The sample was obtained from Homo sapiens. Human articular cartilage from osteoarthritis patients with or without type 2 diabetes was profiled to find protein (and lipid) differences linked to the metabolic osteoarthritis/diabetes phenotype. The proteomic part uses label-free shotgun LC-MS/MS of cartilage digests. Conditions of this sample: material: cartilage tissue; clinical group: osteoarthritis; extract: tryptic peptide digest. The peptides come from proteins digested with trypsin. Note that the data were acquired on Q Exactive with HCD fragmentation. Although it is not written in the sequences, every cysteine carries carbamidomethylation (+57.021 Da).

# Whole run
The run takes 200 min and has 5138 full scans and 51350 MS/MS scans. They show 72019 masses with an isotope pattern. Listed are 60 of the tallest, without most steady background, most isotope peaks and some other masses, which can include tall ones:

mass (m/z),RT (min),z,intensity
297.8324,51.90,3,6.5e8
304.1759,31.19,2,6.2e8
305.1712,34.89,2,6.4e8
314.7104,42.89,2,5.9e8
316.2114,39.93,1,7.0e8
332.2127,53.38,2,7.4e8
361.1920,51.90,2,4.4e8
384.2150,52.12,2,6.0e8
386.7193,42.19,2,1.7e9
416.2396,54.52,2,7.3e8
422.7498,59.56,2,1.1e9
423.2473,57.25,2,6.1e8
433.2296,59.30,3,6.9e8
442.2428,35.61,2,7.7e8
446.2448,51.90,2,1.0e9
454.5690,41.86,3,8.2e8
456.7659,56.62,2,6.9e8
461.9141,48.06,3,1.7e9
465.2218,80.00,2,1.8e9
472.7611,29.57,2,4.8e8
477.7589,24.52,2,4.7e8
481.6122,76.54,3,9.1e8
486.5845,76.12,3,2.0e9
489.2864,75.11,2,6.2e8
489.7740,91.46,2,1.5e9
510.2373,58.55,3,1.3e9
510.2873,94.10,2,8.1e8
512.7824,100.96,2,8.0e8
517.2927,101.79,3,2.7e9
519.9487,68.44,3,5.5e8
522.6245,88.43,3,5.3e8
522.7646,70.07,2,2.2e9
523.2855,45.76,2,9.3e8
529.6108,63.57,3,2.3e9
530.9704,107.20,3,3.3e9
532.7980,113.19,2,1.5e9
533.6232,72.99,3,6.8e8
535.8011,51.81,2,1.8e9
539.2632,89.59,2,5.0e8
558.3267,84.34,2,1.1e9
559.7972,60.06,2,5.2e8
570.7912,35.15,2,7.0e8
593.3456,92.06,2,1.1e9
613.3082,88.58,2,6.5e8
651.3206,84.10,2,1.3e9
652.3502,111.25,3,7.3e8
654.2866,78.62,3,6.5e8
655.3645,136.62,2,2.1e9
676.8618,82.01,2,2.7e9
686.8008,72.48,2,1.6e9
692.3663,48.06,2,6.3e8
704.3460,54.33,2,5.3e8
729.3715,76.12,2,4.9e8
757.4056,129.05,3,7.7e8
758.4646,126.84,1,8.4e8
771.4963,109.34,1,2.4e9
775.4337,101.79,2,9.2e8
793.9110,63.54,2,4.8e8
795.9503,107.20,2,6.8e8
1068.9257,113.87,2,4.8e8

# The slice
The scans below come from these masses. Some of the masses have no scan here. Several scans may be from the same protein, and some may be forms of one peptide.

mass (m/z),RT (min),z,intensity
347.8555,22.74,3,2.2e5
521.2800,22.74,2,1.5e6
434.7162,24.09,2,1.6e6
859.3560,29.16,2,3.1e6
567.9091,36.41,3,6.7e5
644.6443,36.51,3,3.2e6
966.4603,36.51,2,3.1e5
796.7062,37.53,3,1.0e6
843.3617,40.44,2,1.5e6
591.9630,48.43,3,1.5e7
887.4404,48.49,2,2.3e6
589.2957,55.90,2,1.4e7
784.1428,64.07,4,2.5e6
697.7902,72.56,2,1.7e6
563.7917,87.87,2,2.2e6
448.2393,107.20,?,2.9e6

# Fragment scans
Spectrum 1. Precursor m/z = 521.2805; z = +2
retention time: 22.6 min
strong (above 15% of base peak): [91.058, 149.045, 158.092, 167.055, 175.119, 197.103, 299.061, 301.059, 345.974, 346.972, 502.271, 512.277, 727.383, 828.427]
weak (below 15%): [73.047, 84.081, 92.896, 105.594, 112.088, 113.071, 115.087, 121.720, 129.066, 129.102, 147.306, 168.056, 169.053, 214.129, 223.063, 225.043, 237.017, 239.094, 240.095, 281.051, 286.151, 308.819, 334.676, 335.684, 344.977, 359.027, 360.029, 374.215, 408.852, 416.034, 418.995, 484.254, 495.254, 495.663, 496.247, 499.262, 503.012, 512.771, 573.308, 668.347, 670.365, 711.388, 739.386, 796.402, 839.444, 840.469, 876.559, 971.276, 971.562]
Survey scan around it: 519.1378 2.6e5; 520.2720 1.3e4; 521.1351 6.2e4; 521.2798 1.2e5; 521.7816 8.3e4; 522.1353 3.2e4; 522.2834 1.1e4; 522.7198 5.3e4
Proposed sequence: GRTGPAGAAGAR, 0.99
From: Collagen alpha-1(II) chain (COL2A1, P02458)
Annotated peaks:
- y1, 175.119
- b2-NH3, 197.103
- y10, 828.427
- y9, 727.383
- precursor-H2O^2, 512.277
- y6, 502.271
- y1-NH3, 158.092
- y8, 670.365
- y8^2, 335.684
- precursor-NH3^2, 512.771
- b10, 796.402
- y7, 573.308
- y3-NH3, 286.151
- b8^2, 334.676
- y11-NH3^2, 484.254
- b9, 739.386
- y4, 374.215
- b2, 214.129
- a9, 711.388
- b8, 668.347
- Imm-R-NH3, 112.088

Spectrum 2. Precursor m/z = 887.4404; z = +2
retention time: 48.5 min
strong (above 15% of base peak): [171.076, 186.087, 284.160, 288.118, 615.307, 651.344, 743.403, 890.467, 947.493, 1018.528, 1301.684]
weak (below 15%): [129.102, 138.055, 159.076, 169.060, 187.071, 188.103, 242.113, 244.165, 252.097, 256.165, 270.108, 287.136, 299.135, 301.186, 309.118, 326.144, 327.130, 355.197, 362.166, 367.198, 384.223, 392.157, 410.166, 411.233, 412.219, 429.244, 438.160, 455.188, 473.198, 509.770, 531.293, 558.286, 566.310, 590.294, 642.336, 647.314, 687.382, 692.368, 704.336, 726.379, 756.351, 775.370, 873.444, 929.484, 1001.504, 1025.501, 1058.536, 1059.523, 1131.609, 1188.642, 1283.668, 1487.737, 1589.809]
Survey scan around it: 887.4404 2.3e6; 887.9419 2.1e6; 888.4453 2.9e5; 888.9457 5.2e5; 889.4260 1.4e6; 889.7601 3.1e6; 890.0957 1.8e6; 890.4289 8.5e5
Proposed sequence: GQTGEP[Oxidation]GIAGFKGEQGPK, 0.90
From: Collagen alpha-1(II) chain (COL2A1, P02458)
Annotated peaks:
- y13, 1301.684
- y13^2, 651.344
- y10, 1018.528
- y9, 947.493
- y6, 615.307
- y7, 743.403
- b2, 186.087
- y3-NH3, 284.160
- internal P[Oxidation]G, 171.076
- internal TGE, 288.118
- y8, 890.467
- y10-NH3, 1001.504
- y3, 301.186
- y4-NH3, 412.219
- internal TG, 159.076
- b3-NH3, 270.108
- b2-NH3, 169.060
- y12, 1188.642
- y2, 244.165
- y4, 429.244
- y8-NH3, 873.444
- internal P[Oxidation]GIA, 355.197
- b5-H2O, 455.188
- internal GE, 187.071
- b3, 287.136
- y10^2, 509.770
- y13-H2O, 1283.668
- y1-H2O, 129.102
- y11, 1131.609
- y15, 1487.737
- b4-H2O, 326.144
- y5, 558.286
- b5, 473.198
- y4-H2O, 411.233
- y13-H2O^2, 642.336
- y7-NH3, 726.379
- y11^2, 566.310
- y9-H2O, 929.484
- b4-NH3, 327.130
- b8, 756.351

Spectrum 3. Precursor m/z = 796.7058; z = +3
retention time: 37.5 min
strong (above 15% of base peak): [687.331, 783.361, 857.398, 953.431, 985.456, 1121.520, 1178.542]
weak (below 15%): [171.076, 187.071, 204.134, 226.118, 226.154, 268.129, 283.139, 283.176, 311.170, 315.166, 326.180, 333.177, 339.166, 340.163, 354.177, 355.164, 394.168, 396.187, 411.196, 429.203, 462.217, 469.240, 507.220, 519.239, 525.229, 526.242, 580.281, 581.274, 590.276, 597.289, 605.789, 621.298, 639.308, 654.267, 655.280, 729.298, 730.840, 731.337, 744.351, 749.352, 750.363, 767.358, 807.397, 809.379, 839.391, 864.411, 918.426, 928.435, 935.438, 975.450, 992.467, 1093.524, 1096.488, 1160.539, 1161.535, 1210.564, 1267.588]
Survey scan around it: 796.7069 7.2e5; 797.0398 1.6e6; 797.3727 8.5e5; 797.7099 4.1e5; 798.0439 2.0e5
Proposed sequence: GEQGPKGEP[Oxidation]GPAGPQGAP[Oxidation]GPAGEEGK, 0.75; or none of these, 0.25
From: Collagen alpha-1(II) chain (COL2A1, P02458), if the peptide is right
Annotated peaks:
- y9, 857.398
- y11, 985.456
- y7, 687.331
- b13, 1178.542
- b8, 783.361
- b10, 953.431
- b12, 1121.520
- internal PQ, 226.118
- internal QGP, 283.139
- y5, 519.239
- internal P[Oxidation]GPAGE, 525.229
- y8, 744.351
- y13, 1210.564
- y9^2, 429.203
- internal P[Oxidation]GPA, 339.166
- y10, 928.435
- internal P[Oxidation]GPAG, 396.187
- b21^2, 935.438
- y9-H2O, 839.391
- y12-NH3, 1096.488
- y13^2, 605.789
- internal PK, 226.154
- internal AGPQ, 354.177
- y2, 204.134
- y6, 590.276
- y14, 1267.588
- y3, 333.177
- y3-H2O, 315.166
- b16^2 13C, 731.337
- b13-H2O 13C, 1161.535
- a12, 1093.524
- internal P[Oxidation]G, 171.076
- internal GPQG, 340.163
- internal GPK, 283.176
- b16^2, 730.840
- b2, 187.071
- internal P[Oxidation]GP, 268.129
- b13-H2O, 1160.539
- y4, 462.217

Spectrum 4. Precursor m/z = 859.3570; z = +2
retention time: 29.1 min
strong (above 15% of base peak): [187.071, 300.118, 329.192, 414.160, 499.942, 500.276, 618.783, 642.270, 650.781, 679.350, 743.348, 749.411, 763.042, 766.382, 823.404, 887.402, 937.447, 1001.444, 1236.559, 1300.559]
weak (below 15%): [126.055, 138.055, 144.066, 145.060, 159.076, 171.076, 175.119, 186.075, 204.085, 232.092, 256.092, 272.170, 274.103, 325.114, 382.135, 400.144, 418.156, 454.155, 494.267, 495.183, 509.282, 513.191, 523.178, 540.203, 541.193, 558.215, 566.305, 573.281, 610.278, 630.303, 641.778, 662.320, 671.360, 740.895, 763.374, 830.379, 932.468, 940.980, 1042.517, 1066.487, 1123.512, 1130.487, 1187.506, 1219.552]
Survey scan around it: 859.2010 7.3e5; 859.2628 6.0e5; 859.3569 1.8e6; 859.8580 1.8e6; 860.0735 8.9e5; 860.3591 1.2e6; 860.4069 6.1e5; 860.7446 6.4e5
Proposed sequence: GESGSP[Oxidation]GENGSP[Oxidation]GPM[Oxidation]GPR, 0.50; or GESGSP[Oxidation]GENGSP[Oxidation]GP[Oxidation]MGPR, 0.40
Positional isomers that this scan does not fully resolve.
From: Collagen alpha-1(II) chain (COL2A1, P02458)
Annotated peaks under the best match:
- y7, 743.348
- y7-CH4SO, 679.350
- y13-CH4SO, 1236.559
- y10-CH4SO, 937.447
- y13^2, 650.781
- y9-CH4SO, 823.404
- internal P[Oxidation]GE, 300.118
- y13, 1300.559
- y10, 1001.444
- y9, 887.402
- y13-NH3^2, 642.270
- b2, 187.071
- y13-CH4SO^2, 618.783
- y3, 329.192
- y8-CH4SO, 766.382
- internal P[Oxidation]GEN, 414.160
- y8, 830.379
- y12-CH4SO, 1123.512
- b5-H2O, 400.144
- y13-H2O^2, 641.778
- internal SGS, 232.092
- b3, 274.103
- y6, 630.303
- b3-H2O, 256.092
- y12, 1187.506
- y1, 175.119
- y11-CH4SO, 1066.487
- y5-CH4SO, 509.282
- internal P[Oxidation]GENGS, 558.215
- y6-CH4SO, 566.305
- a2, 159.076
- y5, 573.281
- y11, 1130.487
- y2, 272.170
- b5, 418.156
- b6-H2O, 513.191

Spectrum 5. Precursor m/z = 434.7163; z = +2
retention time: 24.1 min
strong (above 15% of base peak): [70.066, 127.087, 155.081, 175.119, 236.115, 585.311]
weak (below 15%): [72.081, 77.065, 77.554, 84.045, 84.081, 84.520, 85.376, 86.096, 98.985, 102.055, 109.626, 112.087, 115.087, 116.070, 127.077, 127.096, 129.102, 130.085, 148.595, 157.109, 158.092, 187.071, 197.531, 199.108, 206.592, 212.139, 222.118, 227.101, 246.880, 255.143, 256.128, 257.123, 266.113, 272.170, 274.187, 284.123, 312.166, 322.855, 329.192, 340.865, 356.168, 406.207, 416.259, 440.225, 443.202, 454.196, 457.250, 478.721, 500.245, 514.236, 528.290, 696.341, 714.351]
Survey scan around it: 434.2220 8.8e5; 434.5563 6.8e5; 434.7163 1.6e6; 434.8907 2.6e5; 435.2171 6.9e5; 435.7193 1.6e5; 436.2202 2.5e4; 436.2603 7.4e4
Proposed sequence: GPEGAQGPR, 0.99
From: Collagen alpha-1(II) chain (COL2A1, P02458)
Annotated peaks:
- Imm-P, 70.066
- a2, 127.087
- b2, 155.081
- y6, 585.311
- y1, 175.119
- y3, 329.192
- y1-H2O, 157.109
- Imm-E, 102.055
- y4, 457.250
- Imm-R-NH3, 112.087
- y8^2, 406.207
- y7, 714.351
- y3-NH3, 312.166
- internal PE-CO, 199.108
- y5, 528.290
- internal PE, 227.101
- y1-NH3, 158.092
- b3-H2O, 266.113
- y2, 272.170
- b3, 284.123
- a3, 256.128
- y2-NH3, 255.143
- Imm-E-H2O, 84.045
- y4-NH3, 440.225
- internal EG, 187.071
- y7-H2O, 696.341
- internal GAQ, 257.123

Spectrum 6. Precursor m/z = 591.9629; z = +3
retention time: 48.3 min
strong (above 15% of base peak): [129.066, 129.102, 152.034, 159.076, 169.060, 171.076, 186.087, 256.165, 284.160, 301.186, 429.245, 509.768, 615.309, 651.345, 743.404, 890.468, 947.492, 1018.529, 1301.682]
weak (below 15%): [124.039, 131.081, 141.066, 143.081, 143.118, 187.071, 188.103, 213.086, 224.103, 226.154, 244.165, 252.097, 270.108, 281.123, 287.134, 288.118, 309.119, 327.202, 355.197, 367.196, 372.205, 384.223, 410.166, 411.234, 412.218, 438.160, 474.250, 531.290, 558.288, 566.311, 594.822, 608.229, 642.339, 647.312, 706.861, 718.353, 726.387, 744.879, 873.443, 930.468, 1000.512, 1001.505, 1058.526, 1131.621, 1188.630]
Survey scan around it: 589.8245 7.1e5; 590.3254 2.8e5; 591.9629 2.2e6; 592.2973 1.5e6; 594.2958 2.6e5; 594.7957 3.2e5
Same neutral mass as scan 2, in a different charge state and at about the same time. The peaks in common include that scan's y9, y10, y10^2, y11, y11^2, y12, y13 and y13^2.
Proposed sequence: GQTGEP[Oxidation]GIAGFKGEQGPK, 0.90
From: Collagen alpha-1(II) chain (COL2A1, P02458)
Annotated peaks:
- y13^2, 651.345
- y10, 1018.529
- y9, 947.492
- y6, 615.309
- b2, 186.087
- b2-NH3, 169.060
- internal P[Oxidation]G, 171.076
- y7, 743.404
- y3-NH3, 284.160
- y1-H2O, 129.102
- y10^2, 509.768
- y8, 890.468
- y3, 301.186
- internal TG, 159.076
- y4, 429.245
- internal AG, 129.066
- y13, 1301.682
- y4-NH3, 412.218
- b3-NH3, 270.108
- y2, 244.165
- y12^2, 594.822
- internal TG-H2O, 141.066
- internal P[Oxidation]GIA, 355.197
- internal GE, 187.071
- y10-NH3, 1001.505
- y11^2, 566.311
- y8-NH3, 873.443
- y14-H2O^2, 706.861
- y12, 1188.630
- internal P[Oxidation]G-CO, 143.081
- b3, 287.134
- internal TGE, 288.118
- y13-H2O^2, 642.339
- y5, 558.288
- y4-H2O, 411.234
- y7^2, 372.205
- y2-H2O, 226.154
- y9^2, 474.250
- y9-NH3, 930.468
- y10-H2O, 1000.512
- y11, 1131.621
- internal TG-CO, 131.081

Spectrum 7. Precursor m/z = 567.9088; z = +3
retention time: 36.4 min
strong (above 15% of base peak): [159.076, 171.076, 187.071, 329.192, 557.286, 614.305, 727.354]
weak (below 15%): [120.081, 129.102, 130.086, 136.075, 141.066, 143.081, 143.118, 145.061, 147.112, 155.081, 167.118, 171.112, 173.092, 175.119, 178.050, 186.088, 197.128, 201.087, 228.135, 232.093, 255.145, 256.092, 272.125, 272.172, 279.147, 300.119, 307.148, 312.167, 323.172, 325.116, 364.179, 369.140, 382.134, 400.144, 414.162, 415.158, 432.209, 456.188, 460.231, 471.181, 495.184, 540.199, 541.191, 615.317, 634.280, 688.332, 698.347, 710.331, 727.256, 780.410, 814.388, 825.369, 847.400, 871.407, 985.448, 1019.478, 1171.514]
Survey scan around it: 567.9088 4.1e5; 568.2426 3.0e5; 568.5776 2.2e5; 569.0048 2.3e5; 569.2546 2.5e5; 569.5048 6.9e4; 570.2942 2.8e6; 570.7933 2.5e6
Proposed sequence: GESGSP[Oxidation]GENGSP[Oxidation]GPMGPR, 0.75; or none of these, 0.25
From: Collagen alpha-1(II) chain (COL2A1, P02458), if the peptide is right
Annotated peaks:
- y7, 727.354
- y5, 557.286
- y6, 614.305
- b2, 187.071
- internal P[Oxidation]G, 171.076
- a2, 159.076
- y3, 329.192
- y7^2, 364.179
- internal P[Oxidation]GE, 300.119
- y5^2, 279.147
- y9, 871.407
- y4, 460.231
- y1, 175.119
- internal P[Oxidation]GEN, 414.162
- internal P[Oxidation]GENG, 471.181
- y8, 814.388
- y10, 985.448
- internal P[Oxidation]G-CO, 143.081
- y2, 272.172
- y7-NH3, 710.331
- internal SG, 145.061
- internal P[Oxidation]GPMG, 456.188
- y12, 1171.514
- y3-NH3, 312.167
- b5-H2O, 400.144
- internal GP, 155.081
- internal SP[Oxidation]-CO, 173.092
- internal SGS, 232.093
- y2-NH3, 255.145
- b3-H2O, 256.092
- internal SP[Oxidation], 201.087

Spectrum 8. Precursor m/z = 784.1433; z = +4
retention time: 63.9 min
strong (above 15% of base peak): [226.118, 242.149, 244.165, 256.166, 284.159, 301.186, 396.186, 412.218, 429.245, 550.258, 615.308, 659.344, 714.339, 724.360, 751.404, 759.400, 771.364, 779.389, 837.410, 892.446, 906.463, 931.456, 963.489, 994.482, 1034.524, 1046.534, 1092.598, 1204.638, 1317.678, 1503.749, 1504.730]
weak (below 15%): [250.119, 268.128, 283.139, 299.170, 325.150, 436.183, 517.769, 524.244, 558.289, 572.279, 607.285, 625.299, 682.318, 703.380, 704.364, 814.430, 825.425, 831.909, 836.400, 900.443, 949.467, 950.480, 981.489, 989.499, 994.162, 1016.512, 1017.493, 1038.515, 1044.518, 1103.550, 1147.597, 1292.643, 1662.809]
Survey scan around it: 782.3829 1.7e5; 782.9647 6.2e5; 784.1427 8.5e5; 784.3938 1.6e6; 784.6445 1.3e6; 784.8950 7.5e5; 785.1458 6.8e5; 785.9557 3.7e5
Proposed sequence: unknown

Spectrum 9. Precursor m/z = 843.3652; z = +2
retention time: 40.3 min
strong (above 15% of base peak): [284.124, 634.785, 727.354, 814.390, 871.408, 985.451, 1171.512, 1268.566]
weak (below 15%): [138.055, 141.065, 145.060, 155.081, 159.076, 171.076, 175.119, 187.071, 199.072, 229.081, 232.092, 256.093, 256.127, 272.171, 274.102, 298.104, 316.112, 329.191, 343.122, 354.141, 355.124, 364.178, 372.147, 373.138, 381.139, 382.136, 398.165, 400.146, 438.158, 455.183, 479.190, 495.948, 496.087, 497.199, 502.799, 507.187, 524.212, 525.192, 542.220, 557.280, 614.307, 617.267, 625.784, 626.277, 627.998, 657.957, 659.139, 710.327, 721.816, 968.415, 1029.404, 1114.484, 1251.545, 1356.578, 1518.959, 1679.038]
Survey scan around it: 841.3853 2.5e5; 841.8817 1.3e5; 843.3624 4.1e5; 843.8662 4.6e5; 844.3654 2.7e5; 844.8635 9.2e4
Proposed sequence: GESGSPGENGSP[Oxidation]GPMGPR, 0.85; or GESGSPGENGSPGPM[Oxidation]GPR, 0.10
Positional isomers that this scan does not fully resolve.
From: Collagen alpha-1(II) chain (COL2A1, P02458)
Annotated peaks under the best match:
- y7, 727.354
- y13, 1268.566
- y9, 871.408
- y10, 985.451
- y13^2, 634.785
- y12, 1171.512
- internal PGE, 284.124
- y8, 814.390
- y11, 1114.484
- y5, 557.280
- y13-NH3^2, 626.277
- b2, 187.071
- internal PG, 155.081
- y7-NH3, 710.327
- y13-H2O^2, 625.784
- y3, 329.191
- b5-H2O, 400.146
- internal PGEN, 398.165
- y6, 614.307
- y13-NH3, 1251.545
- internal SG, 145.060
- internal SGS, 232.092
- y2, 272.171
- a2, 159.076
- internal P[Oxidation]G, 171.076
- b3-H2O, 256.093
- b3, 274.102
- y10-NH3, 968.415
- y1, 175.119
- b6-H2O, 497.199
- internal PGENGS, 542.220

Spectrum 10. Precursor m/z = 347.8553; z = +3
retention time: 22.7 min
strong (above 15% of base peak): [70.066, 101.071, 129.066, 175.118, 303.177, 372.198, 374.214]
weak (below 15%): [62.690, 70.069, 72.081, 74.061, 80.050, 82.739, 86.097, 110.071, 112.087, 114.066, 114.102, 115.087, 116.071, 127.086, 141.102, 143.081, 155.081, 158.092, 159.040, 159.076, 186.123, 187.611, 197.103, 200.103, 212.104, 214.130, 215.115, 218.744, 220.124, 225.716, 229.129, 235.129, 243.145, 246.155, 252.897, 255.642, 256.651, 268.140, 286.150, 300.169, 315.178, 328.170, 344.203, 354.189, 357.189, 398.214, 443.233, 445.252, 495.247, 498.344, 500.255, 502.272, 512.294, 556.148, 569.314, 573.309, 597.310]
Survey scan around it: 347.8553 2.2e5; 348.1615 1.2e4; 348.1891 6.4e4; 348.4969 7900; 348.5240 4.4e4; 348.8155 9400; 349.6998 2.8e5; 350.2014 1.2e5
The same neutral mass as scan 1, at another charge and at about the same time. Shared peaks include scan 1's b2, y1, y4, y6 and y7.
Proposed sequence: GRTGPAGAAGAR, 0.99
From: Collagen alpha-1(II) chain (COL2A1, P02458)
Annotated peaks:
- Imm-P, 70.066
- y3, 303.177
- y4, 374.214
- b4, 372.198
- y1, 175.118
- internal AG, 129.066
- internal AG-CO, 101.071
- y6, 502.272
- internal AA-CO, 115.087
- b3^2, 158.092
- b7, 597.310
- y2-NH3, 229.129
- Imm-R-NH3, 112.087
- internal GP, 155.081
- y3-NH3, 286.150
- internal AA, 143.081
- internal AGA, 200.103
- y5, 445.252
- a7, 569.314
- internal GP-CO, 127.086
- b5^2, 235.129
- y2, 246.155
- y4-NH3, 357.189
- internal TG, 159.076
- y7, 573.309
- b2-NH3, 197.103
- y4^2, 187.611
- b2, 214.130
- b4-H2O, 354.189
- b3, 315.178
- Imm-T, 74.061
- a4, 344.203

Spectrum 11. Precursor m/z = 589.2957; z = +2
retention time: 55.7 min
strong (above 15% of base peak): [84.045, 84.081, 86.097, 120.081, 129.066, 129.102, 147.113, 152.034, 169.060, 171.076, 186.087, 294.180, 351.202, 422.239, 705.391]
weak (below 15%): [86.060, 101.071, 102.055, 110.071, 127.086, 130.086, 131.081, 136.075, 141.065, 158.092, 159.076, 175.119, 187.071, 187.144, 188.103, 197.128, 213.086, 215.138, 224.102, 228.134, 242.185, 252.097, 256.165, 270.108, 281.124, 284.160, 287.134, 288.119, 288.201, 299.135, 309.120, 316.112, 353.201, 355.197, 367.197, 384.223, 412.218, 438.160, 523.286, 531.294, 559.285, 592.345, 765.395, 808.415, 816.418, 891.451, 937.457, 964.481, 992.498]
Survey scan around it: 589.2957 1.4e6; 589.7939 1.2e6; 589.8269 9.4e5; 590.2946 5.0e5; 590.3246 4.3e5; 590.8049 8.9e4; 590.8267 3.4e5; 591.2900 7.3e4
Compared with scan 2, this peptide measures about 596.29 Da lighter. Recurring here: that scan's b2 and b3. Moved by the same mass: scan 2's y7 to 147.113 (y1 here), y8 to 294.180 (y2 here), y9 to 351.202 (y3 here), y10 to 422.239 (y4 here), y12 to 592.345 (y6 here).
Proposed sequence: GQTGEP[Oxidation]GIAGFK, 0.90
From: Collagen alpha-1(II) chain (COL2A1, P02458)
Annotated peaks:
- y1-H2O, 129.102
- y7, 705.391
- b2, 186.087
- b2-NH3, 169.060
- Imm-L/I, 86.097
- y4, 422.239
- Imm-K-NH3, 84.081
- y1, 147.113
- internal AG, 129.066
- y3, 351.202
- Imm-F, 120.081
- Imm-E-H2O, 84.045
- y2, 294.180
- internal P[Oxidation]G, 171.076
- internal TG-H2O, 141.065
- b3-NH3, 270.108
- internal GE, 187.071
- Imm-E, 102.055
- internal P[Oxidation]GI, 284.160
- internal TG, 159.076
- y10, 992.498
- y9, 891.451
- y1-NH3, 130.086
- Imm-Q, 101.071
- internal TG-CO, 131.081
- internal P[Oxidation]GIA, 355.197
- internal P[Oxidation]GIAG, 412.218
- y6, 592.345
- b3, 287.134
- internal TGE, 288.119
- y7^2, 353.201
- y8-H2O, 816.418
- a2, 158.092
- internal P[Oxidation]GIAGF, 559.285

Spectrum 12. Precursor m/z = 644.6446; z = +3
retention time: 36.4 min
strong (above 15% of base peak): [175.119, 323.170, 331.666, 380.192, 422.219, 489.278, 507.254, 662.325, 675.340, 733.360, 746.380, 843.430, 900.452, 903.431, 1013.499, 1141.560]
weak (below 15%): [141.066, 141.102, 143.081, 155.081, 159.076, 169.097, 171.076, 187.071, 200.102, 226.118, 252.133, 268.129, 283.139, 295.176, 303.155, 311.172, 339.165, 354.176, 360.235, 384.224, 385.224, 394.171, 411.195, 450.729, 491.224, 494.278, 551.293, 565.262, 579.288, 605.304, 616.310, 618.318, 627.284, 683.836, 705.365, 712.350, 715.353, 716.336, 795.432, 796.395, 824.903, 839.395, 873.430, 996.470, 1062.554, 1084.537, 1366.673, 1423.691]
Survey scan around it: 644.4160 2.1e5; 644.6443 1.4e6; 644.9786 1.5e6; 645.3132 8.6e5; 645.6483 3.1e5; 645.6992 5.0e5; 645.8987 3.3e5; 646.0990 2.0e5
Proposed sequence: GEPGPAGPQGAP[Oxidation]GPAGEEGKR, 0.90
From: Collagen alpha-1(II) chain (COL2A1, P02458)
Annotated peaks:
- y10, 1013.499
- y10^2, 507.254
- y6, 675.340
- y8^2, 422.219
- y7, 746.380
- y8, 843.430
- y9, 900.452
- internal PGPAG, 380.192
- y12, 1141.560
- y4, 489.278
- y1, 175.119
- internal PGPA, 323.170
- internal GPQ, 283.139
- internal PQ, 226.118
- internal PG, 155.081
- y3, 360.235
- internal P[Oxidation]G, 171.076
- a2, 159.076
- y9^2, 450.729
- y5, 618.318
- y19^2, 873.430
- y14^2, 683.836
- b2, 187.071
- y15^2, 712.350
- y17^2, 796.395
- y10-NH3, 996.470
- y11, 1084.537
- internal P[Oxidation]G-CO, 143.081
- internal PA, 169.097
- internal AP[Oxidation]GP, 339.165
- y18^2, 824.903
- y14, 1366.673
- b6-H2O, 491.224
- internal PGP, 252.133
- internal AGPQ, 354.176
- internal PA-CO, 141.102
- internal P[Oxidation]GP, 268.129
- y15, 1423.691

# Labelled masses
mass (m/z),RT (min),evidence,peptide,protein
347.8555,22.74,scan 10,GRTGPAGAAGAR,COL2A1
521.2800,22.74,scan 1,GRTGPAGAAGAR,COL2A1
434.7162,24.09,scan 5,GPEGAQGPR,COL2A1
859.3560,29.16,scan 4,GESGSP[Oxidation]GENGSP[Oxidation]GPM[Oxidation]GPR (site uncertain),COL2A1
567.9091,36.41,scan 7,GESGSP[Oxidation]GENGSP[Oxidation]GPMGPR (uncertain),"COL2A1, if the peptide is right"
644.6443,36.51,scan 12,GEPGPAGPQGAP[Oxidation]GPAGEEGKR,COL2A1
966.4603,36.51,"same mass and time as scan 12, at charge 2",GEPGPAGPQGAP[Oxidation]GPAGEEGKR,COL2A1
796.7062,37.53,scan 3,GEQGPKGEP[Oxidation]GPAGPQGAP[Oxidation]GPAGEEGK (uncertain),"COL2A1, if the peptide is right"
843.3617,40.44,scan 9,GESGSPGENGSP[Oxidation]GPMGPR (site uncertain),COL2A1
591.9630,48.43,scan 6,GQTGEP[Oxidation]GIAGFKGEQGPK,COL2A1
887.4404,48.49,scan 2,GQTGEP[Oxidation]GIAGFKGEQGPK,COL2A1
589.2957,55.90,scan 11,GQTGEP[Oxidation]GIAGFK,COL2A1
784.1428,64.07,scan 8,unassigned,-
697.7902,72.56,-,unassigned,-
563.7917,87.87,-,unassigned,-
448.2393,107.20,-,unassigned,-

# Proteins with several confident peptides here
- Scans 1, 2, 4, 5, 6, 9, 10, 11 and 12: 6 peptides of Collagen alpha-1(II) chain (COL2A1, P02458). These scans cover residues 309-326, 333-344, 384-392 and 453-491 of its 1487 residues. Scans 3 and 7 may belong here too.